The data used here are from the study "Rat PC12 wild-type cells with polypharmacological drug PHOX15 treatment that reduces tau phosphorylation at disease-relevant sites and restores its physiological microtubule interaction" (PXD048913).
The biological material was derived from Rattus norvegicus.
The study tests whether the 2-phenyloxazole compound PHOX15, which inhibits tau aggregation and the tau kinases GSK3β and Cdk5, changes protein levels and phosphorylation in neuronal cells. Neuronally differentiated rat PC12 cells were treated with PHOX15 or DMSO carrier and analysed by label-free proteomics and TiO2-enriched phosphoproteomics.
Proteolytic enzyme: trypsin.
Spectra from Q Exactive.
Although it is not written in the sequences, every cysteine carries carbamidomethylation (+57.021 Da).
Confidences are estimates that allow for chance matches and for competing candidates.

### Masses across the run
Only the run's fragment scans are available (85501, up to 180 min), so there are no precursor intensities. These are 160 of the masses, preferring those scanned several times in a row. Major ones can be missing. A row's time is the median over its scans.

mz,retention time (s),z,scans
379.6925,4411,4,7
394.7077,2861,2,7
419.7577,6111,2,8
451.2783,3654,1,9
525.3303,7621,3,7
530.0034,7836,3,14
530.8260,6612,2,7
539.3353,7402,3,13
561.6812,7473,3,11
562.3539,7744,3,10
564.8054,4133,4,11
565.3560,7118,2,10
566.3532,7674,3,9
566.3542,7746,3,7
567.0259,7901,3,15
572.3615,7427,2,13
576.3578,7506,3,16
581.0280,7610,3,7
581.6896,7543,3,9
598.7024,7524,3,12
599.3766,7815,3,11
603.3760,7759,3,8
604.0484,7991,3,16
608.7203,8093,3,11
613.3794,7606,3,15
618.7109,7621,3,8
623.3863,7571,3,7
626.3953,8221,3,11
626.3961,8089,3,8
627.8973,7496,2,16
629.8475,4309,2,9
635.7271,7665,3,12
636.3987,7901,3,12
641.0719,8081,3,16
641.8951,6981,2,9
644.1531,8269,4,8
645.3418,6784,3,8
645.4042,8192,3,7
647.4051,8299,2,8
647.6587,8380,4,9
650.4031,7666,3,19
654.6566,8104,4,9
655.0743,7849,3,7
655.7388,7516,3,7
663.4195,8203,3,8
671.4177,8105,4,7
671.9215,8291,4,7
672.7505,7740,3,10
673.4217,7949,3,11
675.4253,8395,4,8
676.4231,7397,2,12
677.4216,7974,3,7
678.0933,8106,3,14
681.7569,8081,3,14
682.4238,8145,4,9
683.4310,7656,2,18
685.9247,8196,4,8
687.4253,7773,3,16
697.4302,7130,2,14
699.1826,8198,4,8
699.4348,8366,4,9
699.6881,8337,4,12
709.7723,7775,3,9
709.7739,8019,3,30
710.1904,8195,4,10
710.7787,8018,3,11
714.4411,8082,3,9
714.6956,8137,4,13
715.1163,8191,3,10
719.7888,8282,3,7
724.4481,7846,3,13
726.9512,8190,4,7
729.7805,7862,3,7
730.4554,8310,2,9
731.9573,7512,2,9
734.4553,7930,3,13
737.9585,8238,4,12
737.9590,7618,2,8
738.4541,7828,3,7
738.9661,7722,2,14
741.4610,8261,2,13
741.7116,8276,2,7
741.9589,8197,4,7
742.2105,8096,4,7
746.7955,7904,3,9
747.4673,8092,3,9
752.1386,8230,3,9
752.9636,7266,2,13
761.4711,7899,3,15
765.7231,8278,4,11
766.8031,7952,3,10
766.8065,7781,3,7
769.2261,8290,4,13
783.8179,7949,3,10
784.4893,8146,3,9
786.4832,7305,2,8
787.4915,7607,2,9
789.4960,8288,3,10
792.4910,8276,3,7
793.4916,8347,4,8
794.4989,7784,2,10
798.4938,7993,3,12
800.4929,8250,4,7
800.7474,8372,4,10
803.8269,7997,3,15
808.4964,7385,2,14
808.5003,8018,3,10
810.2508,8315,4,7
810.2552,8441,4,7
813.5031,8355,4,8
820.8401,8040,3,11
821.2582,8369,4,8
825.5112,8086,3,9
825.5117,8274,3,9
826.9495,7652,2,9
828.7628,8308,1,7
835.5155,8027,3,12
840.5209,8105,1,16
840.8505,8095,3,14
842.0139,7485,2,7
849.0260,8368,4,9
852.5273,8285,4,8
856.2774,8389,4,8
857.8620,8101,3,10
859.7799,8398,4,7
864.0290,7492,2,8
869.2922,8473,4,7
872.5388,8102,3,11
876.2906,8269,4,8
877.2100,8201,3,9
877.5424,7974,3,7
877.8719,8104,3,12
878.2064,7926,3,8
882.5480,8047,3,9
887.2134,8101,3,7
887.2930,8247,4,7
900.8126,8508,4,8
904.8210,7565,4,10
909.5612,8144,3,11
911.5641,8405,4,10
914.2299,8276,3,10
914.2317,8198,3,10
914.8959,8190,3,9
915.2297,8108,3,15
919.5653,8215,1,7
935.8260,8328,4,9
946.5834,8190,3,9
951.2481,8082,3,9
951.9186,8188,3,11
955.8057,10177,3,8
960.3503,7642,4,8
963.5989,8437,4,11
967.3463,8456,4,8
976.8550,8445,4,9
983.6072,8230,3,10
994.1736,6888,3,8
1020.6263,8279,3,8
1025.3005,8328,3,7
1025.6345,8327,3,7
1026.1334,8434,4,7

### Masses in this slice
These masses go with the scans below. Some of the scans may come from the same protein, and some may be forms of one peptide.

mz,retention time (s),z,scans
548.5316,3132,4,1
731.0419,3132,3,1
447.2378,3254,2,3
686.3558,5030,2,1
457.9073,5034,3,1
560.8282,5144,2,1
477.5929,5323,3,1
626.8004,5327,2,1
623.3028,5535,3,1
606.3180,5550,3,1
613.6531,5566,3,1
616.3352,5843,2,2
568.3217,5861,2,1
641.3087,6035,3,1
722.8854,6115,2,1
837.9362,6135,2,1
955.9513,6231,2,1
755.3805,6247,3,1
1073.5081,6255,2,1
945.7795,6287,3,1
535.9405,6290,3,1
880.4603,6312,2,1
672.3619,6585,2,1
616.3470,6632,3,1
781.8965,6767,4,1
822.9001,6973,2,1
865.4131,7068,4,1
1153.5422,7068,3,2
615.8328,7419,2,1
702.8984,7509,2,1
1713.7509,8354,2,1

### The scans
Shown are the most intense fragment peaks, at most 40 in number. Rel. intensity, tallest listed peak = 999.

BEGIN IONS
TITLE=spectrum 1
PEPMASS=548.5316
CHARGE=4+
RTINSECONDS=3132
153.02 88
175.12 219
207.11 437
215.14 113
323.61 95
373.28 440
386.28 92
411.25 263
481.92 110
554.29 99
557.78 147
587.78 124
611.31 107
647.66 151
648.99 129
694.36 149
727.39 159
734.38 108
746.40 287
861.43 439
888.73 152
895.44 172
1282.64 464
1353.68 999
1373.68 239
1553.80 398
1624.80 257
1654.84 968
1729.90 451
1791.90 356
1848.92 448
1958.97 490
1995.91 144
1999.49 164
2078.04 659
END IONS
Annotated peaks:
m/z 175.12: y1 +R
m/z 411.25: y3 +VH
m/z 1282.64: y10
m/z 1353.68: y11 +A
m/z 1553.80: y13 +TV
m/z 1654.84: y14 +T
m/z 1791.90: y15 +H
m/z 1848.92: y16 +G
m/z 2078.04: y18 +TQ
m/z 215.14: b2 +LT
m/z 1958.97: y17-H2O
Candidate: LTQGHTTVAELTQREDVHR - probable
Protein: a variant or close relative of Plectin (Plec, P30427)

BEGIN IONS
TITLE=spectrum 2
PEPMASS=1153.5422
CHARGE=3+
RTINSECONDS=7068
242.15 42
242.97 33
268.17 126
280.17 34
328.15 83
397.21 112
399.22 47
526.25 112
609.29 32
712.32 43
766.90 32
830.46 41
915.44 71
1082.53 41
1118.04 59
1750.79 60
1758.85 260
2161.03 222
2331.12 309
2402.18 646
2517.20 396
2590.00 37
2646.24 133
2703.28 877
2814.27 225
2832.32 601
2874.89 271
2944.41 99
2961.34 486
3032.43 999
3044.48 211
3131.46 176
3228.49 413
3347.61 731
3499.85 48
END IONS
Annotated peaks:
m/z 830.46: y6
m/z 609.29: y9²⁺ +EEE
m/z 766.90: y12²⁺ +TLT
m/z 1758.85: y14 +PE
m/z 915.44: y15²⁺ +A
m/z 2161.03: y18 +MLS
m/z 2331.12: y20 +VA
m/z 2402.18: y21 +A
m/z 2517.20: y22 +D
m/z 2646.24: y23 +E
m/z 2703.28: y24 +G
m/z 2832.32: y25 +E
m/z 2961.34: y26 +E
m/z 3032.43: y27 +A
m/z 3131.46: y28 +V
m/z 3228.49: y29 +P
m/z 328.15: b3 +TEP
m/z 2814.27: y25-H2O
m/z 242.15: internal-AVA
m/z 268.17: internal-PVA
m/z 397.21: internal-EPVA
m/z 526.25: internal-PVAEE
Candidate: TEPVAEEGEDAVAMLSAPETLTEEEQEELRR - secure
Protein: Tumor protein D52 (Tpd52, A0ABK0LBP7)

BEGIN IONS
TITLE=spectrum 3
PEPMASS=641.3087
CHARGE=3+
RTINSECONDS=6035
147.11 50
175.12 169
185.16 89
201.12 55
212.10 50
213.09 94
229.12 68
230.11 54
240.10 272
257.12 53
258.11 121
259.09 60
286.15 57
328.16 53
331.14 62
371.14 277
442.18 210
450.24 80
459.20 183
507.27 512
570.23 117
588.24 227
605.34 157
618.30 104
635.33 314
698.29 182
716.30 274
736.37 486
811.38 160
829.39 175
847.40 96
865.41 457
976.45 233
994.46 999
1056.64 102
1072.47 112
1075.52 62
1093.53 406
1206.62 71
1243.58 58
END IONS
Annotated peaks:
m/z 175.12: y1 +R
m/z 450.24: y3 +FQ
m/z 507.27: y4 +G
m/z 635.33: y5 +Q
m/z 736.37: y6 +T
m/z 865.41: y7 +E
m/z 994.46: y8 +E
m/z 1093.53: y9 +V
m/z 1206.62: y10 +L
m/z 258.11: b2 +EQ
m/z 588.24: b5 +MAQ
m/z 716.30: b6 +Q
m/z 829.39: b7 +L
m/z 286.15: y2-NH3
m/z 618.30: y5-NH3
m/z 847.40: y7-H2O
m/z 976.45: y8-H2O
m/z 1075.52: y9-H2O
m/z 240.10: b2-H2O
m/z 371.14: b3-H2O
m/z 442.18: b4-H2O
m/z 570.23: b5-H2O
m/z 698.29: b6-H2O
m/z 811.38: b7-H2O
m/z 230.11: a2
m/z 201.12: internal-VE-CO
m/z 229.12: internal-VE
m/z 257.12: internal-QQ
m/z 259.09: internal-EE
m/z 328.16: internal-AQQ
m/z 331.14: internal-QMA
m/z 459.20: internal-QMAQ
Candidate: EQMAQQLVEETQGFQR - secure
Protein: Plectin (Plec, P30427)

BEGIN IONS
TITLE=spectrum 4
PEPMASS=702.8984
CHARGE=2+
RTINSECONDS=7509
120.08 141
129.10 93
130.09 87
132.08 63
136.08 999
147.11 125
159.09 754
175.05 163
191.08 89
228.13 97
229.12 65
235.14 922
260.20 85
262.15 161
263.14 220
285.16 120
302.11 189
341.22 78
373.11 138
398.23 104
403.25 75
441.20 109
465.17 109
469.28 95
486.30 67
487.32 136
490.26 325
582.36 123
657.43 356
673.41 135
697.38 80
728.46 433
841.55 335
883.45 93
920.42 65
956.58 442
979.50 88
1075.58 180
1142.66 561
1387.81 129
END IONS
Annotated peaks:
m/z 147.11: y1 +K
m/z 260.20: y2 +I
m/z 487.32: y4 +NL
m/z 657.43: y6 +GL
m/z 728.46: y7 +A
m/z 841.55: y8 +L
m/z 956.58: y9 +D
m/z 1142.66: y10 +W
m/z 263.14: b2 +VY
m/z 129.10: y1-H2O
m/z 130.09: y1-NH3
m/z 235.14: a2
m/z 228.13: internal-LN
m/z 229.12: internal-DL
m/z 285.16: internal-GLN
m/z 302.11: internal-WD
m/z 341.22: internal-LNL
m/z 465.17: internal-YWD
m/z 136.08: imm. Y
m/z 159.09: imm. W
Candidate: VYWDLAGLNLIK - secure
Protein: T-cell immunomodulatory protein (Itfg1, Q8R4E1)

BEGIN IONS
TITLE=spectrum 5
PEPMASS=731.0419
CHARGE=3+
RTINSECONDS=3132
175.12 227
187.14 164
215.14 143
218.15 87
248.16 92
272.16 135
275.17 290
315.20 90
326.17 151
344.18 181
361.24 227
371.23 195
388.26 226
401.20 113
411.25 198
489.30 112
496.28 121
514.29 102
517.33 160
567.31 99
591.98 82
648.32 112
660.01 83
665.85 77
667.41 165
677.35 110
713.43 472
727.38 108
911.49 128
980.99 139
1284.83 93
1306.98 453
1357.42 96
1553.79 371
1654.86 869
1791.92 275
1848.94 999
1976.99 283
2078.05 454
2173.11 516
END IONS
The same neutral mass as scan 1, in a different charge state and at about the same time. The peaks in common include that scan's b2, y1, y3, y13, y14, y15, y16 and y18.
Annotated peaks:
m/z 175.12: y1 +R
m/z 411.25: y3 +VH
m/z 677.35: y11²⁺
m/z 1553.79: y13 +TV
m/z 1654.86: y14 +T
m/z 1791.92: y15 +H
m/z 1848.94: y16 +G
m/z 1976.99: y17 +Q
m/z 2078.05: y18 +T
m/z 215.14: b2 +LT
m/z 326.17: b3-NH3
m/z 187.14: a2
m/z 315.20: a3
m/z 272.16: internal-TVA
m/z 344.18: internal-ELT
m/z 401.20: internal-TVAE
Candidate: LTQGHTTVAELTQREDVHR - secure
Protein: a variant or close relative of Plectin (Plec, P30427)

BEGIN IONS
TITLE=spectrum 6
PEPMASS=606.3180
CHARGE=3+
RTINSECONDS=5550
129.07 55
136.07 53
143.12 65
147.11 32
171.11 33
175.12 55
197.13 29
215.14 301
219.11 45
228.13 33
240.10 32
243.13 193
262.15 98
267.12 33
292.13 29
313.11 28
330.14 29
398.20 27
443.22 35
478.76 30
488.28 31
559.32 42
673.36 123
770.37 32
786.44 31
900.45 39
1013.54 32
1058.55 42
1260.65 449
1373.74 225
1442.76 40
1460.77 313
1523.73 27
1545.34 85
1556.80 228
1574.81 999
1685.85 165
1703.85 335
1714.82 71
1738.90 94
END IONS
Annotated peaks:
m/z 175.12: y1 +R
m/z 262.15: y2 +S
m/z 1260.65: y10
m/z 1373.74: y11 +L
m/z 1460.77: y12 +S
m/z 1574.81: y13 +N
m/z 1703.85: y14 +E
m/z 243.13: b2 +LE
m/z 1013.54: y8-NH3
m/z 1442.76: y12-H2O
m/z 1556.80: y13-H2O
m/z 1685.85: y14-H2O
m/z 215.14: a2
Candidate: LENSLTELEQLRESR - secure
Protein: Nucleoprotein TPR (Tpr, F1MA98)

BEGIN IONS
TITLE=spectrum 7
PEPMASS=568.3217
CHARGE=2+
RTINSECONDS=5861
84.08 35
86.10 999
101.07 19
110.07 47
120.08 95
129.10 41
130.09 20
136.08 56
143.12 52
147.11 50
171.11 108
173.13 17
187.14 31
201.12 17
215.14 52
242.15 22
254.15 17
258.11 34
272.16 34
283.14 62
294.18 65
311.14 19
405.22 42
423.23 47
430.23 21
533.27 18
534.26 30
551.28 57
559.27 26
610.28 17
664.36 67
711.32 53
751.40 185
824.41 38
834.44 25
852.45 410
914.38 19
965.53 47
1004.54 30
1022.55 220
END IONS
Annotated peaks:
m/z 147.11: y1 +K
m/z 294.18: y2 +F
m/z 423.23: y3 +E
m/z 551.28: y4 +Q
m/z 664.36: y5 +L
m/z 751.40: y6 +S
m/z 852.45: y7 +T
m/z 965.53: y8 +I
m/z 1022.55: y9 +G
m/z 171.11: b2 +LG
m/z 129.10: y1-H2O
m/z 130.09: y1-NH3
m/z 405.22: y3-H2O
m/z 534.26: y4-NH3
m/z 834.44: y7-H2O
m/z 1004.54: y9-H2O
m/z 143.12: a2
m/z 173.13: internal-SL-CO
m/z 187.14: internal-IT-CO
m/z 201.12: internal-SL
m/z 215.14: internal-IT
m/z 242.15: internal-LQ
m/z 254.15: internal-GIT-H2O
m/z 258.11: internal-QE
m/z 272.16: internal-GIT
m/z 430.23: internal-TSLQ
m/z 84.08: imm. K-NH3
m/z 86.10: imm. L/I
m/z 101.07: imm. Q
m/z 120.08: imm. F
Candidate: LGITSLQEFK - secure
Protein: Tumor protein D52 (Tpd52, A0ABK0LBP7)

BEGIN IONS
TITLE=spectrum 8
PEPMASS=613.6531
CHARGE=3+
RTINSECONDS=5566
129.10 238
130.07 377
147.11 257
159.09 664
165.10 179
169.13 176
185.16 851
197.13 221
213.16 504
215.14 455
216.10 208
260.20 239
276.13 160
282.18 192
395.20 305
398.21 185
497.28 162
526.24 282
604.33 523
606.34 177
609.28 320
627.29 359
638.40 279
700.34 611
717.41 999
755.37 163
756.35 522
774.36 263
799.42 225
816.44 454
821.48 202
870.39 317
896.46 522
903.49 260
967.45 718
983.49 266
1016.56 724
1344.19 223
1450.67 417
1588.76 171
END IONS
Annotated peaks:
m/z 147.11: y1 +K
m/z 260.20: y2 +L
m/z 604.33: y5 +NTE
m/z 717.41: y6 +L
m/z 903.49: y7 +W
m/z 129.10: y1-H2O
m/z 215.14: a2
m/z 159.09: imm. W
Candidate: ELLHNQNSWLNTELK - probable
Protein: Nucleoprotein TPR (Tpr, F1MA98)

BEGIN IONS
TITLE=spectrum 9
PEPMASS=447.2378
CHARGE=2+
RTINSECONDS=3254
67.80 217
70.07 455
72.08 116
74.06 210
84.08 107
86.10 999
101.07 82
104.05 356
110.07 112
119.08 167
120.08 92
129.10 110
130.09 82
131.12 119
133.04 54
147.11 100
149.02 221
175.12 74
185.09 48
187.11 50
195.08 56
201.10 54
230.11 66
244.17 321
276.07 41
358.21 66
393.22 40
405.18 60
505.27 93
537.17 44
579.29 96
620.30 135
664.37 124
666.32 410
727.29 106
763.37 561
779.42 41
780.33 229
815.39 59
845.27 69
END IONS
Annotated peaks:
m/z 147.11: y1 +K
m/z 664.37: y5
m/z 230.11: b2 +TQ
m/z 129.10: y1-H2O
m/z 130.09: y1-NH3
m/z 74.06: a1
m/z 405.18: internal-QFE
m/z 84.08: imm. K-NH3
m/z 86.10: imm. L/I
m/z 101.07: imm. Q
m/z 120.08: imm. F
Candidate: TQFEQLK - favoured
Protein: Plectin (Plec, P30427), if the peptide is right

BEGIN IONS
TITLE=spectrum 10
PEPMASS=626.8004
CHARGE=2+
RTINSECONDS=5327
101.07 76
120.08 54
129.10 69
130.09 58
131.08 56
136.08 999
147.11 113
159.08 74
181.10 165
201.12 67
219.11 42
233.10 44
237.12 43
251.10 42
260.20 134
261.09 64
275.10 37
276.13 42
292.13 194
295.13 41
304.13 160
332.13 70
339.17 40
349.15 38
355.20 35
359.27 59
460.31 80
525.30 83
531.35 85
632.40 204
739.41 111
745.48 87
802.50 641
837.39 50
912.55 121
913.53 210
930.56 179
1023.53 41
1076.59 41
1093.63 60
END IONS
Annotated peaks:
m/z 147.11: y1 +K
m/z 260.20: y2 +L
m/z 837.39: y7
m/z 201.12: b2 +LS
m/z 129.10: y1-H2O
m/z 130.09: y1-NH3
m/z 101.07: imm. Q
Candidate: LSSQMAEDMLK - probable
Protein: Glycine C-acetyltransferase (Gcat, A0A0G2K2Q2)
Likely co-fragmented peptide: GTYQGLTATVLK [z=2] - b2 159.08, y3 359.27, y4 460.31, y5 531.35, y6 632.40, y7 745.48, y8 802.50, y9 930.56, y10 1093.63

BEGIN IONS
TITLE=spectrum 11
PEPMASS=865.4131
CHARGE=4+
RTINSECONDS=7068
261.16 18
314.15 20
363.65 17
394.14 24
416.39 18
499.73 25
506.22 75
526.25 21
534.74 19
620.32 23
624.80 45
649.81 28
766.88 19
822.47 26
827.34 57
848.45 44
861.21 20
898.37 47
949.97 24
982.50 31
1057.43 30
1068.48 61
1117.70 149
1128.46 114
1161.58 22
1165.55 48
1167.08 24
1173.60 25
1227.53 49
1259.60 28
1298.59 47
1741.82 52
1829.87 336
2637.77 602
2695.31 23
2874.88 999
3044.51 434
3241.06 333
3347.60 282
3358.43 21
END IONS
Annotated peaks:
m/z 766.88: y12²⁺
m/z 1829.87: y15 +APE
m/z 1057.43: b10
m/z 1128.46: b11 +A
m/z 1227.53: b12 +V
m/z 1741.82: y14-NH3
m/z 949.97: y16-H2O²⁺
Candidate: TEPVAEEGEDAVAMLSAPETLTEEEQEELRR - uncertain
Protein: Tumor protein D52 (Tpd52, A0ABK0LBP7), if the peptide is right

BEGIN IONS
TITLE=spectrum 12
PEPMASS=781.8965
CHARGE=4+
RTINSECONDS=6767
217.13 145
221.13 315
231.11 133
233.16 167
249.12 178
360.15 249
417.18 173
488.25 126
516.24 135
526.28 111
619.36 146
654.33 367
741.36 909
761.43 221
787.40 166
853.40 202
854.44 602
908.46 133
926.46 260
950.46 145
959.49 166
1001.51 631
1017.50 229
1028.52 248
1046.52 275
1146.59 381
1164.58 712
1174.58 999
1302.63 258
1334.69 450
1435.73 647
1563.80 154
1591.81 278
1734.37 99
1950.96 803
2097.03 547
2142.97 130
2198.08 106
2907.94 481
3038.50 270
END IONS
Annotated peaks:
m/z 526.28: y4
m/z 654.33: y6 +GA
m/z 741.36: y7 +S
m/z 854.44: y8 +L
m/z 1001.51: y9 +F
m/z 1164.58: y10 +Y
m/z 1334.69: y12 +GL
m/z 1435.73: y13 +T
m/z 1591.81: y15 +GV
m/z 1950.96: y18 +PFD
m/z 249.12: b2 +FT
m/z 619.36: b5 +TIR
m/z 959.49: b8 +PNE
m/z 1046.52: b9 +S
m/z 1174.58: b10 +Q
m/z 231.11: b2-H2O
m/z 1028.52: b9-H2O
m/z 221.13: a2
m/z 1146.59: a10
m/z 360.15: internal-PFD
m/z 417.18: internal-PFDG
m/z 516.24: internal-PFDGV
Candidate: FTTIRPNESQPFDGVTGLYFLSGAVHDR - secure
Protein: WD repeat-containing protein 43 (Wdr43, G3V920)

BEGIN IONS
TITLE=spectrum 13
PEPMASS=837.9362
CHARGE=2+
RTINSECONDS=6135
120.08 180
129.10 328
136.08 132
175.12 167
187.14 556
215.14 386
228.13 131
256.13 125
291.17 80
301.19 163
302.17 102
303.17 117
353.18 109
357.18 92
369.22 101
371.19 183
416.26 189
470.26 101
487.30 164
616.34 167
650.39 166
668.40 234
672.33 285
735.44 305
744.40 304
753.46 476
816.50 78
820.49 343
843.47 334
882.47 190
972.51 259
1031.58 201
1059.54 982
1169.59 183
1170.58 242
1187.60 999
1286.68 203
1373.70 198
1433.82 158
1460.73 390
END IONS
Annotated peaks:
m/z 175.12: y1 +R
m/z 303.17: y2 +Q
m/z 416.26: y3 +L
m/z 487.30: y4 +A
m/z 744.40: y6 +QE
m/z 843.47: y7 +V
m/z 972.51: y8 +E
m/z 1187.60: y10 +QS
m/z 1286.68: y11 +V
m/z 1373.70: y12 +S
m/z 1460.73: y13 +S
m/z 215.14: b2 +TL
m/z 302.17: b3 +S
m/z 1059.54: b10
m/z 1169.59: y10-H2O
m/z 371.19: b4-H2O
m/z 470.26: b5-H2O
m/z 1170.58: b11-H2O
m/z 187.14: a2
m/z 228.13: internal-VQ
m/z 357.18: internal-EVQ
Candidate: TLSSVQSEVQEALQR - secure
Protein: Nucleoprotein TPR (Tpr, F1MA98)

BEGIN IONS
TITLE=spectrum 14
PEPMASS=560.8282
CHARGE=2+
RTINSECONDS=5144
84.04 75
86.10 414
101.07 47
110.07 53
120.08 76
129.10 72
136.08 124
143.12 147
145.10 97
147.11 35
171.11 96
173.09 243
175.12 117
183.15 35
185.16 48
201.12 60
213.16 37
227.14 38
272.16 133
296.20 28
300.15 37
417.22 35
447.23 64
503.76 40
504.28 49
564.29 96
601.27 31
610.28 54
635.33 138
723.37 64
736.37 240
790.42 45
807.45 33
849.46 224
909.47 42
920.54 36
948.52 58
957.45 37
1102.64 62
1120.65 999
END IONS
Annotated peaks:
m/z 175.12: y1 +R
m/z 807.45: y6
m/z 920.54: y7 +I
m/z 504.28: y8²⁺ +S
m/z 201.12: b2 +LS
m/z 790.42: b7
m/z 296.20: b3-H2O
m/z 1120.65: precursor
m/z 84.04: imm. E-H2O
m/z 86.10: imm. L/I
m/z 136.08: imm. Y
Candidate: LSIYEALRR - secure
Protein: Plectin (Plec, P30427)
Likely co-fragmented peptide: TAVLTAFANGR [z=2] - b2 173.09, b3 272.16, y4 417.22, y5 564.29, y6 635.33, y7 736.37, y8 849.46, y9 948.52

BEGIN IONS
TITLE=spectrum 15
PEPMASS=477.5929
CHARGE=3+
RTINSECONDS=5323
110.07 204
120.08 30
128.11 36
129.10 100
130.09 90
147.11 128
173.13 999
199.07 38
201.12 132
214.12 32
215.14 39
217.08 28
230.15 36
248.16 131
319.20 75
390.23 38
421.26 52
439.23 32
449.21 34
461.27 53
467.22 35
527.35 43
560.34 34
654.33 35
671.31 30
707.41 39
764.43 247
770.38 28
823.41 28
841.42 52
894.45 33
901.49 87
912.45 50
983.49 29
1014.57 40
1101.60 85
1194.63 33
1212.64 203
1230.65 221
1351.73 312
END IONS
Annotated peaks:
m/z 147.11: y1 +K
m/z 248.16: y2 +T
m/z 319.20: y3 +A
m/z 390.23: y4 +A
m/z 461.27: y5 +A
m/z 560.34: y6 +V
m/z 707.41: y7 +F
m/z 764.43: y8 +G
m/z 901.49: y9 +H
m/z 1014.57: y10 +L
m/z 1101.60: y11 +S
m/z 1230.65: y12 +E
m/z 201.12: b2 +SL
m/z 129.10: y1-H2O
m/z 130.09: y1-NH3
m/z 230.15: y2-H2O
m/z 1212.64: y12-H2O
m/z 173.13: a2
m/z 199.07: internal-ES-H2O
m/z 214.12: internal-AAA
m/z 217.08: internal-ES
m/z 467.22: internal-ESLH
m/z 110.07: imm. H
m/z 120.08: imm. F
Candidate: SLESLHGFVAAATK - secure
Protein: Plectin (Plec, P30427)

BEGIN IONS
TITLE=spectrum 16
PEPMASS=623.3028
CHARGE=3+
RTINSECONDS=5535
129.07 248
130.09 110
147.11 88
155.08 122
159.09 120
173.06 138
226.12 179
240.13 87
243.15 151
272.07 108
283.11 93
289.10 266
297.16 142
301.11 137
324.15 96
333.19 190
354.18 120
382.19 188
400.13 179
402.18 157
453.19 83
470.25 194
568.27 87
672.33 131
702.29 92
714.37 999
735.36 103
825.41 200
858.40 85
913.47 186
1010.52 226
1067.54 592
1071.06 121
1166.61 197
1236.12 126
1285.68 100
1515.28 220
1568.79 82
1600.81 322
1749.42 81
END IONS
Annotated peaks:
m/z 147.11: y1 +K
m/z 333.19: y2 +W
m/z 470.25: y3 +H
m/z 714.37: y5 +PF
m/z 913.47: y7 +AQ
m/z 1010.52: y8 +P
m/z 1067.54: y9 +G
m/z 1166.61: y10 +V
m/z 173.06: b2 +GD
m/z 301.11: b3 +Q
m/z 702.29: b6 +CQL
m/z 130.09: y1-NH3
m/z 825.41: y6-NH3
m/z 283.11: b3-H2O
m/z 155.08: internal-GP
m/z 226.12: internal-QP
m/z 289.10: internal-QC
m/z 297.16: internal-PAQ
m/z 324.15: internal-HW
m/z 354.18: internal-GPAQ
m/z 382.19: internal-PFH
m/z 402.18: internal-CQL
m/z 568.27: internal-PFHW
m/z 159.09: imm. W
Candidate: GDQCQLVGPAQPFHWK - secure
Protein: Plectin (Plec, P30427)

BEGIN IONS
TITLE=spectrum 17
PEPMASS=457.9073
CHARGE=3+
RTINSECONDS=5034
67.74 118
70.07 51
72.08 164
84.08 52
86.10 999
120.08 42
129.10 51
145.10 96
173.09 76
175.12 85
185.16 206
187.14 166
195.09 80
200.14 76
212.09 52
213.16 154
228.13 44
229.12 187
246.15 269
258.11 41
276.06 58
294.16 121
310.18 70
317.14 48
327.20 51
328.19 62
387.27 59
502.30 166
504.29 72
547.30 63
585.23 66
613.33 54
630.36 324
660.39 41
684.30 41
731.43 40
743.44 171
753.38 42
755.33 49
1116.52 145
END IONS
Annotated peaks:
m/z 310.18: y2 +YK
m/z 585.23: y4 +CD
m/z 684.30: y5 +V
m/z 755.33: y6 +A
m/z 195.09: b2 +GH
m/z 294.16: b3 +V
m/z 504.29: b5 +PL
m/z 129.10: y1-H2O
m/z 70.07: imm. P
m/z 72.08: imm. V
m/z 84.08: imm. K-NH3
m/z 86.10: imm. L/I
Candidate: GHVPLLAVCDYK - secure
Protein: Plectin (Plec, P30427)
Likely co-fragmented peptide: ATIQDVLR [z=2] - b2 173.09, y1 175.12, y3 387.27, y4 502.30, y5 630.36, y6 743.44

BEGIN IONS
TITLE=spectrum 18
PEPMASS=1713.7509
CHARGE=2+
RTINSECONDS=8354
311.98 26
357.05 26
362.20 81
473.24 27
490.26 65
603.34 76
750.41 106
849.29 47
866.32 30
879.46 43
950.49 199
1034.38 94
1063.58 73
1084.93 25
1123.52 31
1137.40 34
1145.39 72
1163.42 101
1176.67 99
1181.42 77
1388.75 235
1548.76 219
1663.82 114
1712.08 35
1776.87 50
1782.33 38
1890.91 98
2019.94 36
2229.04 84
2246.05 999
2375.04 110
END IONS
Annotated peaks:
m/z 362.20: y3 +SQK
m/z 490.26: y4 +Q
m/z 603.34: y5 +L
m/z 750.41: y6 +F
m/z 879.46: y7 +E
m/z 950.49: y8 +A
m/z 1063.58: y9 +I
m/z 1176.67: y10 +L
m/z 1388.75: y12 +PD
m/z 1548.76: y13 +C
m/z 1663.82: y14 +D
m/z 1776.87: y15 +L
m/z 1890.91: y16 +N
m/z 2019.94: y17 +E
m/z 2246.05: y19 +PE
m/z 1123.52: y19²⁺
m/z 866.32: b8
m/z 1181.42: b10 +WE
m/z 473.24: y4-NH3
m/z 2229.04: y19-NH3
m/z 849.29: b8-NH3
m/z 1034.38: b9-H2O
m/z 1163.42: b10-H2O
Candidate: GFSDEDNTWEPEENLDCPDLIAEFLQSQK - secure
Protein: Chromobox 1 (Cbx1, A0A8I5ZM96)

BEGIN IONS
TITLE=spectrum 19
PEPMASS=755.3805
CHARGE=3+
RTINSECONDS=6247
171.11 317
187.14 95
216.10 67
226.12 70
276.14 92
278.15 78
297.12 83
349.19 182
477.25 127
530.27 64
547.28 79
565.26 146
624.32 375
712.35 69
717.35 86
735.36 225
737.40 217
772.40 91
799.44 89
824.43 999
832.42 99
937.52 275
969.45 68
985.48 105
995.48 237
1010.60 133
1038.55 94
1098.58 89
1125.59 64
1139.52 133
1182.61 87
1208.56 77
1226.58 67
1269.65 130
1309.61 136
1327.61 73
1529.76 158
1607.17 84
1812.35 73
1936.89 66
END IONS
Annotated peaks:
m/z 278.15: y2 +MK
m/z 349.19: y3 +A
m/z 477.25: y4 +Q
m/z 624.32: y5 +F
m/z 737.40: y6 +L
m/z 824.43: y7 +S
m/z 937.52: y8 +I
m/z 1038.55: y9 +T
m/z 1125.59: y10 +S
m/z 1182.61: y11 +G
m/z 1269.65: y12 +S
m/z 1529.76: y14 +PY
m/z 171.11: b2 +AV
m/z 735.36: b7
m/z 832.42: b8 +P
m/z 995.48: b9 +Y
m/z 1139.52: b11 +SG
m/z 1226.58: b12 +S
m/z 1327.61: b13 +T
m/z 717.35: b7-H2O
m/z 1208.56: b12-H2O
m/z 1309.61: b13-H2O
m/z 712.35: b14-NH3²⁺
m/z 985.48: b19-NH3²⁺
m/z 276.14: internal-FQ
Candidate: AVTGYKDPYSGSTISLFQAMK - secure
Protein: Plectin (Plec, P30427)

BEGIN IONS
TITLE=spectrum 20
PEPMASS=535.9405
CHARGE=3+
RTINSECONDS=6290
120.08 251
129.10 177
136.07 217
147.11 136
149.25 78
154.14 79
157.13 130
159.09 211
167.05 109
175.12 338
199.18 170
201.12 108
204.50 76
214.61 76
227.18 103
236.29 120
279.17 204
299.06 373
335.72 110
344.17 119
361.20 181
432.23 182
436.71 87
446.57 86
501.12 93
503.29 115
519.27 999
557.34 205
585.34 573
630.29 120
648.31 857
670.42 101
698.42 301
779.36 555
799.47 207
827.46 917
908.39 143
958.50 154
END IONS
Annotated peaks:
m/z 175.12: y1 +R
m/z 361.20: y2 +W
m/z 432.23: y3 +A
m/z 519.27: y4 +S
m/z 648.31: y5 +E
m/z 779.36: y6 +M
m/z 908.39: y7 +E
m/z 201.12: b2 +SL
m/z 585.34: b5 +REV
m/z 698.42: b6 +L
m/z 827.46: b7 +E
m/z 958.50: b8 +M
m/z 344.17: y2-NH3
m/z 630.29: y5-H2O
m/z 557.34: a5
m/z 799.47: a7
m/z 159.09: imm. W
Candidate: SLREVLEMESAWR - secure
Protein: Plectin (Plec, P30427)

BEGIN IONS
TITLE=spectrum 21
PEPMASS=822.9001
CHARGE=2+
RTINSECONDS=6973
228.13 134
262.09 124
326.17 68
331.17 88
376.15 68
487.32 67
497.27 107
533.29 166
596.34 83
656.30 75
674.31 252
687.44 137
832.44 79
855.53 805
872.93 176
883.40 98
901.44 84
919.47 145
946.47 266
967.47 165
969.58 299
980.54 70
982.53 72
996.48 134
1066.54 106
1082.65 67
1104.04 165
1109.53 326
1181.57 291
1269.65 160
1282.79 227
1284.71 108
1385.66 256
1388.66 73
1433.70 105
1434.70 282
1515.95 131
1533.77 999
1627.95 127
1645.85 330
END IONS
Annotated peaks:
m/z 1269.65: y12
m/z 376.15: b3 +DPY
Candidate: DPYSGSTISLFQAMK - uncertain
Protein: Plectin (Plec, P30427), if the peptide is right
Likely co-fragmented peptide: LFQHKNPEDPVEVPGGFLSDLNPASLQVIK [z=4] - y4 487.32, y6 687.44, y8 855.53, y10 1082.65, b9 1109.53, y12 1284.71, b12 1434.70, b13 1533.77

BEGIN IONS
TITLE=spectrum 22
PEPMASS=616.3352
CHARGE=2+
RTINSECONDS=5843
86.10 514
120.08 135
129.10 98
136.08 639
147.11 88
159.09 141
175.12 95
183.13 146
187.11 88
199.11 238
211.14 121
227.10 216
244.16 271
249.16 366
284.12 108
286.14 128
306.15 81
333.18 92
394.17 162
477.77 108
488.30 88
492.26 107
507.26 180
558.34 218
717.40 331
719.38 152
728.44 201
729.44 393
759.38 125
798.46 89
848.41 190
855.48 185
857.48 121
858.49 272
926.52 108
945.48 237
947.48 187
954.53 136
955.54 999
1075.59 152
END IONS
Annotated peaks:
m/z 175.12: y1 +R
m/z 798.46: y7
m/z 855.48: y8 +G
m/z 926.52: y9 +A
m/z 306.15: b3 +AAY
m/z 86.10: imm. L/I
m/z 136.08: imm. Y
m/z 159.09: imm. W
Candidate: AAYAGPLVWGAR - probable
Protein: Guanine nucleotide-binding protein G(s) subunit alpha isoforms XLas (Gnas, Q63803)
Likely co-fragmented peptide: ADVVESWIGEK [z=2] - y1 147.11, b3 286.14, y3 333.18, y7 848.41, y8 947.48

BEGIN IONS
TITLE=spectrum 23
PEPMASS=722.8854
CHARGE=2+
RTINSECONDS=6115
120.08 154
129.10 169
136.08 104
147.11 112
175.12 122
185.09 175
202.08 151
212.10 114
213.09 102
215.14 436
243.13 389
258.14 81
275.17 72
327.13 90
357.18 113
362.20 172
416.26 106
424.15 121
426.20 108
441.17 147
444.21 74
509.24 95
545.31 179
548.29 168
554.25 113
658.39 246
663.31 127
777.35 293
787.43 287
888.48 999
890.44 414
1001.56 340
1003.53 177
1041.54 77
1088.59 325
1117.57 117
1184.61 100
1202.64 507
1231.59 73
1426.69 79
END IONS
Compared with scan 6, the neutral mass is about 372.18 Da lighter. Recurring here: that scan's b2 and y1. Moved by the same mass: scan 6's y10 to 888.48 (y7 here), y11 to 1001.56 (y8 here), y12 to 1088.59 (y9 here), y13 to 1202.64 (y10 here).
Annotated peaks:
m/z 175.12: y1 +R
m/z 416.26: y3 +QL
m/z 545.31: y4 +E
m/z 658.39: y5 +L
m/z 787.43: y6 +E
m/z 888.48: y7 +T
m/z 1001.56: y8 +L
m/z 1088.59: y9 +S
m/z 1202.64: y10 +N
m/z 243.13: b2 +LE
m/z 357.18: b3 +N
m/z 444.21: b4 +S
m/z 426.20: b4-H2O
m/z 215.14: a2
m/z 202.08: internal-NS
Candidate: LENSLTELEQLR - secure
Protein: Nucleoprotein TPR (Tpr, F1MA98)
Likely co-fragmented peptide: DPNNLLNDWSQK [z=2] - y1 147.11, b2 213.09, y2 275.17, b3 327.13, y3 362.20, b4 441.17, y4 548.29, b5 554.25, y5 663.31, y6 777.35, y7 890.44, y9 1117.57

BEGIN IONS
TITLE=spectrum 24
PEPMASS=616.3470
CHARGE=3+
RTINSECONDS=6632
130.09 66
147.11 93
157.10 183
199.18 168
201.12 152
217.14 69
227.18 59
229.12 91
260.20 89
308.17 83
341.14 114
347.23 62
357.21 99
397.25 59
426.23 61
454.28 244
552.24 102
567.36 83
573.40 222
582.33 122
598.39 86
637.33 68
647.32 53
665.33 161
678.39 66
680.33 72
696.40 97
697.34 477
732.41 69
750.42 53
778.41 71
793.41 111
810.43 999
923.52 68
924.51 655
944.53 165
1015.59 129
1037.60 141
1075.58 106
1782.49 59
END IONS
Annotated peaks:
m/z 147.11: y1 +K
m/z 260.20: y2 +I
m/z 397.25: y3 +H
m/z 454.28: y4 +G
m/z 567.36: y5 +I
m/z 696.40: y6 +E
m/z 924.51: y8 +LD
m/z 1037.60: y9 +L
m/z 229.12: b2 +DL
m/z 357.21: b3 +K
m/z 697.34: b6 +PEN
m/z 810.43: b7 +I
m/z 923.52: b8 +L
m/z 130.09: y1-NH3
m/z 678.39: y6-H2O
m/z 680.33: b6-NH3
m/z 793.41: b7-NH3
m/z 201.12: a2
m/z 199.18: internal-IL-CO
m/z 227.18: internal-IL
m/z 308.17: internal-IGH
m/z 341.14: internal-PEN
Candidate: DLKPENILLDEIGHIK - secure
Protein: a variant or close relative of Ribosomal protein S6 kinase (Rps6ka3, D3Z8E0)

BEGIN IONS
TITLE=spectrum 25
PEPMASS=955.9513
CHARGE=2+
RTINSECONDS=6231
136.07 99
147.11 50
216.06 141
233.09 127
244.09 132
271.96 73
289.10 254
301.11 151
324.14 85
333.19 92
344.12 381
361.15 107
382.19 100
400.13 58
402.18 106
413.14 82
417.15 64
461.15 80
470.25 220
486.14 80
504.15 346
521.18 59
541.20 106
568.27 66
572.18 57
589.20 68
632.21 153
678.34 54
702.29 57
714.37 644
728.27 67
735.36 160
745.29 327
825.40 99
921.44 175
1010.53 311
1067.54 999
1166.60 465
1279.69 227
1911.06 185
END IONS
Relative to scan 16, this peptide measures about 43.00 Da heavier. Shared peaks include that scan's y1, y2, y3, y5, y8, y9 and y10. Shifted by that mass: scan 16's b2 to 216.06, b3 to 344.12, b6 to 745.29.
Annotated peaks:
m/z 147.11: y1 +K
m/z 333.19: y2 +W
m/z 470.25: y3 +H
m/z 714.37: y5 +PF
m/z 1010.53: y8 +PAQ
m/z 1067.54: y9 +G
m/z 1166.60: y10 +V
m/z 1279.69: y11 +L
m/z 216.06: b2 +(+43.01)-GD
m/z 344.12: b3 +Q
m/z 504.15: b4 +C
m/z 632.21: b5 +Q
m/z 745.29: b6 +L
m/z 825.40: y6-NH3
m/z 486.14: b4-H2O
m/z 728.27: b6-NH3
m/z 244.09: internal-DQ
m/z 289.10: internal-QC
m/z 324.14: internal-HW
m/z 382.19: internal-PFH
m/z 402.18: internal-CQL
m/z 417.15: internal-QCQ
m/z 568.27: internal-PFHW
m/z 678.34: internal-PAQPFH
Candidate: (+43.01)-GDQCQLVGPAQPFHWK - probable
Protein: Plectin (Plec, P30427)

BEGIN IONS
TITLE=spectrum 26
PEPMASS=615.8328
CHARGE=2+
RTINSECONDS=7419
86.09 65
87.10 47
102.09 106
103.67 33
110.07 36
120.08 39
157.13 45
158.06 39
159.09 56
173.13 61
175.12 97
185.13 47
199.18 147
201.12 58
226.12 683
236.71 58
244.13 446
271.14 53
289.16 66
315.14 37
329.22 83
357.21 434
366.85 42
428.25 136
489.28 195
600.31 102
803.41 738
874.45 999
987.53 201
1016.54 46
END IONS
Annotated peaks:
m/z 175.12: y1 +R
m/z 289.16: y2 +N
m/z 489.28: y4 +SL
m/z 803.41: y6 +WQ
m/z 874.45: y7 +A
m/z 987.53: y8 +L
m/z 244.13: b2 +(+43.01)-SL
m/z 357.21: b3 +L
m/z 428.25: b4 +A
m/z 600.31: y5-NH3
m/z 226.12: b2-H2O
m/z 329.22: a3
m/z 157.13: internal-LA-CO
m/z 173.13: internal-SL-CO
m/z 185.13: internal-LA
m/z 201.12: internal-SL
m/z 315.14: internal-WQ
m/z 159.09: imm. W
Candidate: (+43.01)-SLLAWQSLNR - probable
Protein: Plectin (Plec, P30427)

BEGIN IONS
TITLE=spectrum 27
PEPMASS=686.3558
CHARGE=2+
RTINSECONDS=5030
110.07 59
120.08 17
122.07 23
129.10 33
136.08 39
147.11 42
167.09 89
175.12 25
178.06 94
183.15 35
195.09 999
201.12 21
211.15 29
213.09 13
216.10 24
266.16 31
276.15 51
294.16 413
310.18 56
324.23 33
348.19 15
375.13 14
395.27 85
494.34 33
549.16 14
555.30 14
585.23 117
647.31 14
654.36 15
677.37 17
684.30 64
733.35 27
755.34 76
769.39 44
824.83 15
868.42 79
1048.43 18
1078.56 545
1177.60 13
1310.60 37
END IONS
Same neutral mass as scan 17, at another charge and at about the same time. The peaks in common include that scan's b2, b3, y2, y4, y5 and y6.
Annotated peaks:
m/z 147.11: y1 +K
m/z 310.18: y2 +Y
m/z 585.23: y4 +CD
m/z 684.30: y5 +V
m/z 755.34: y6 +A
m/z 868.42: y7 +L
m/z 1078.56: y9 +PL
m/z 195.09: b2 +GH
m/z 294.16: b3 +V
m/z 129.10: y1-H2O
m/z 276.15: b3-H2O
m/z 167.09: a2
m/z 266.16: a3
m/z 183.15: internal-PL-CO
m/z 211.15: internal-PL
m/z 324.23: internal-PLL
m/z 375.13: internal-VCD
m/z 395.27: internal-PLLA
m/z 494.34: internal-PLLAV
m/z 654.36: internal-PLLAVC
m/z 110.07: imm. H
m/z 136.08: imm. Y
Candidate: GHVPLLAVCDYK - secure
Protein: Plectin (Plec, P30427)

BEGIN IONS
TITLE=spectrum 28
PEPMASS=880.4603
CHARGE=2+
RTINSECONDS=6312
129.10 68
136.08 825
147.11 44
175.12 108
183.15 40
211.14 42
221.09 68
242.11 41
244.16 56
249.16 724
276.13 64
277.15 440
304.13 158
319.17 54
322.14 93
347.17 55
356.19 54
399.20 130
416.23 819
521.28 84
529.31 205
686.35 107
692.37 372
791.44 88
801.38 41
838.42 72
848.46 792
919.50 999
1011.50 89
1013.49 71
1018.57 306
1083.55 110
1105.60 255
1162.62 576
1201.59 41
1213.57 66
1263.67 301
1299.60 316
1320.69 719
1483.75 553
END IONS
Annotated peaks:
m/z 175.12: y1 +R
m/z 319.17: y3 +GS
m/z 416.23: y4 +P
m/z 529.31: y5 +L
m/z 692.37: y6 +Y
m/z 791.44: y7 +V
m/z 848.46: y8 +G
m/z 919.50: y9 +A
m/z 1018.57: y10 +V
m/z 1105.60: y11 +S
m/z 1162.62: y12 +G
m/z 1263.67: y13 +T
m/z 1320.69: y14 +G
m/z 1483.75: y15 +Y
m/z 277.15: b2 +YL
m/z 399.20: y4-NH3
m/z 249.16: a2
m/z 183.15: internal-LP-CO
m/z 211.14: internal-LP
m/z 221.09: internal-YG
m/z 242.11: internal-PGS
m/z 304.13: internal-YGT-H2O
m/z 322.14: internal-YGT
m/z 136.08: imm. Y
Candidate: YLYGTGSVAGVYLPGSR - probable
Protein: Plectin (Plec, P30427)

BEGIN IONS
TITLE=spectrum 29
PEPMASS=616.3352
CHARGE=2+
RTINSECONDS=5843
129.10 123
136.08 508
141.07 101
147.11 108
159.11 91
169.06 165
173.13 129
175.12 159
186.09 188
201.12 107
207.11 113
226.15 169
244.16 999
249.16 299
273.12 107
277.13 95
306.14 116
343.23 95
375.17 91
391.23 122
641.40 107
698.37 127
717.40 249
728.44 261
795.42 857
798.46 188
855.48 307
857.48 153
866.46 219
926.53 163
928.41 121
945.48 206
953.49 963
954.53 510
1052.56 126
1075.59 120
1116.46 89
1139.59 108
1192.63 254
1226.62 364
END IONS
Same precursor as scan 22 and at about the same time. Recurring here: that scan's b3, y1, y7, y8 and y9.
Annotated peaks:
m/z 175.12: y1 +R
m/z 798.46: y7
m/z 855.48: y8 +G
m/z 926.53: y9 +A
m/z 306.14: b3 +AAY
m/z 136.08: imm. Y
Candidate: AAYAGPLVWGAR - probable
Protein: Guanine nucleotide-binding protein G(s) subunit alpha isoforms XLas (Gnas, Q63803)
Likely co-fragmented peptide: ANSFTVSSVSAPSWLHR [z=3] - b2 186.09, b3 273.12, y5 698.37, y6 795.42, y7 866.46, y8 953.49, y10 1139.59, y11 1226.62

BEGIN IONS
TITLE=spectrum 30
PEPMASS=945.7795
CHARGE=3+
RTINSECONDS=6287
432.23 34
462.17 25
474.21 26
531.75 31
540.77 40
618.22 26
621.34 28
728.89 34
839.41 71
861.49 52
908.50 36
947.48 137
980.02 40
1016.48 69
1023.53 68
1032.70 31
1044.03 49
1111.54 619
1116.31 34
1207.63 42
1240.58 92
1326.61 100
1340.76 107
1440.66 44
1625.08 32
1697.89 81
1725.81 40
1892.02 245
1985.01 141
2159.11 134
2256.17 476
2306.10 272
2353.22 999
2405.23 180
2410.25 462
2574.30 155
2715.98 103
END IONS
Annotated peaks:
m/z 621.34: y5
m/z 1111.54: y9
m/z 1240.58: y10 +E
m/z 1440.66: y12 +EA
m/z 908.50: b9
m/z 1023.53: b10 +D
m/z 540.77: b11²⁺ +G
Candidate: ALPNGRDALDGPSMEAEPEYTFEGLR - probable
Protein: Plectin (Plec, P30427)

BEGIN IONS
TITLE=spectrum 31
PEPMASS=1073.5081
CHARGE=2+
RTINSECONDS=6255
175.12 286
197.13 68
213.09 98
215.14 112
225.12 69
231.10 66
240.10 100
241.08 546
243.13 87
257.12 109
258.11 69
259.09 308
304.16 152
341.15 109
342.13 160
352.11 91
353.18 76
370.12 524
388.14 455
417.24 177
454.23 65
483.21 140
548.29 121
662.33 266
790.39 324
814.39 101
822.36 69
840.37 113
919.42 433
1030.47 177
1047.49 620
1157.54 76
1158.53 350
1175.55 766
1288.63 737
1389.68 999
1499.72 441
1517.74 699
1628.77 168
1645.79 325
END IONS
Annotated peaks:
m/z 175.12: y1 +R
m/z 304.16: y2 +E
m/z 417.24: y3 +L
m/z 548.29: y4 +M
m/z 662.33: y5 +N
m/z 790.39: y6 +Q
m/z 919.42: y7 +E
m/z 1047.49: y8 +Q
m/z 1175.55: y9 +Q
m/z 1288.63: y10 +L
m/z 1389.68: y11 +T
m/z 1517.74: y12 +Q
m/z 1645.79: y13 +Q
m/z 259.09: b2 +EE
m/z 388.14: b3 +E
m/z 1030.47: y8-NH3
m/z 1157.54: y9-H2O
m/z 1158.53: y9-NH3
m/z 1499.72: y12-H2O
m/z 1628.77: y13-NH3
m/z 814.39: y13-H2O²⁺
m/z 241.08: b2-H2O
m/z 370.12: b3-H2O
m/z 483.21: b4-H2O
m/z 840.37: b7-H2O
m/z 231.10: a2
m/z 197.13: internal-TL-H2O
m/z 215.14: internal-TL
m/z 225.12: internal-EL-H2O
m/z 240.10: internal-QE-H2O
m/z 243.13: internal-EL
m/z 257.12: internal-QQ
m/z 258.11: internal-QE
Candidate: EEELQQTLQQEQNMLER - secure
Protein: Plectin (Plec, P30427)

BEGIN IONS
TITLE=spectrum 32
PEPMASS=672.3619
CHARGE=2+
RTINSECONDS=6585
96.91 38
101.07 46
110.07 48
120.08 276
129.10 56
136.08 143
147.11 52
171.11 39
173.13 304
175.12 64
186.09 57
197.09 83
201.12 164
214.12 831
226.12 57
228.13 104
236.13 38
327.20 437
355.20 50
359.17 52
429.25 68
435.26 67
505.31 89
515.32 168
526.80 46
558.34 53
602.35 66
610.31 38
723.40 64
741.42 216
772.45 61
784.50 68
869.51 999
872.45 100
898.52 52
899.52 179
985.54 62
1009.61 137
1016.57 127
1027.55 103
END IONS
Annotated peaks:
m/z 175.12: y1 +R
m/z 741.42: y6
m/z 985.54: y8 +LM
m/z 171.11: b2 +VA
m/z 228.13: b3 +G
m/z 359.17: b4 +M
m/z 101.07: imm. Q
Candidate: VAGMLMPLDQLR - probable
Protein: Plectin (Plec, P30427)
Likely co-fragmented peptide: VNLFPGLSPSALK [z=2] - y1 147.11, b2 214.12, b3 327.20, y5 515.32, y6 602.35, y9 869.51, y10 1016.57

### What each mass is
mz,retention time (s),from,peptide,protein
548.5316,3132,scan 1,LTQGHTTVAELTQREDVHR,a variant or close relative of Plec
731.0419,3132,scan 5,LTQGHTTVAELTQREDVHR,a variant or close relative of Plec
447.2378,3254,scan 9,TQFEQLK (uncertain),"Plec, if the peptide is right"
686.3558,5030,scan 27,GHVPLLAVCDYK,Plec
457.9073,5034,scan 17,GHVPLLAVCDYK,Plec
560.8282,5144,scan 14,LSIYEALRR,Plec
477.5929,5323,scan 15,SLESLHGFVAAATK,Plec
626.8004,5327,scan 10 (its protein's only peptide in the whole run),LSSQMAEDMLK,Gcat (rests on one peptide)
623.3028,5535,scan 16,GDQCQLVGPAQPFHWK,Plec
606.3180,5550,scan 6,LENSLTELEQLRESR,Tpr
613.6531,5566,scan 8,ELLHNQNSWLNTELK,Tpr
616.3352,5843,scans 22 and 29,AAYAGPLVWGAR,Gnas
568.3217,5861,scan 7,LGITSLQEFK,Tpd52
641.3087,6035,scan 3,EQMAQQLVEETQGFQR,Plec
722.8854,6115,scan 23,LENSLTELEQLR,Tpr
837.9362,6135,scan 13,TLSSVQSEVQEALQR,Tpr
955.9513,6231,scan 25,(+43.01)-GDQCQLVGPAQPFHWK,Plec
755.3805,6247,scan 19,AVTGYKDPYSGSTISLFQAMK,Plec
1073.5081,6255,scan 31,EEELQQTLQQEQNMLER,Plec
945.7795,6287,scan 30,ALPNGRDALDGPSMEAEPEYTFEGLR,Plec
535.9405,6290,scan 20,SLREVLEMESAWR,Plec
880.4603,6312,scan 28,YLYGTGSVAGVYLPGSR,Plec
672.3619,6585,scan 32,VAGMLMPLDQLR,Plec
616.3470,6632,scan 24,DLKPENILLDEIGHIK,a variant or close relative of Rps6ka3
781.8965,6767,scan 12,FTTIRPNESQPFDGVTGLYFLSGAVHDR,Wdr43
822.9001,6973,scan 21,DPYSGSTISLFQAMK (uncertain),"Plec, if the peptide is right"
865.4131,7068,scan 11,TEPVAEEGEDAVAMLSAPETLTEEEQEELRR (uncertain),"Tpd52, if the peptide is right"
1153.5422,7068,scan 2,TEPVAEEGEDAVAMLSAPETLTEEEQEELRR,Tpd52
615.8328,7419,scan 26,(+43.01)-SLLAWQSLNR,Plec
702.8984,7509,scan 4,VYWDLAGLNLIK,Itfg1
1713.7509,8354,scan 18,GFSDEDNTWEPEENLDCPDLIAEFLQSQK,Cbx1

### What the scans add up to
- Scans 1, 3, 5, 14, 15, 16, 17, 19, 20, 25, 26, 27, 28, 30, 31 and 32: 13 peptides of Plectin (Plec, P30427) or of its close relatives. Scans 9 and 21 may belong here too.
- Scans 2 and 7: 2 peptides of Tumor protein D52 (Tpd52, A0ABK0LBP7). These scans cover residues 149-179 and 209-218 of its 346 residues. Scan 11 may belong here too.
- Scans 6, 8, 13 and 23: 4 peptides of Nucleoprotein TPR (Tpr, F1MA98). These scans cover residues 188-202, 583-597 and 1039-1053 of its 2360 residues.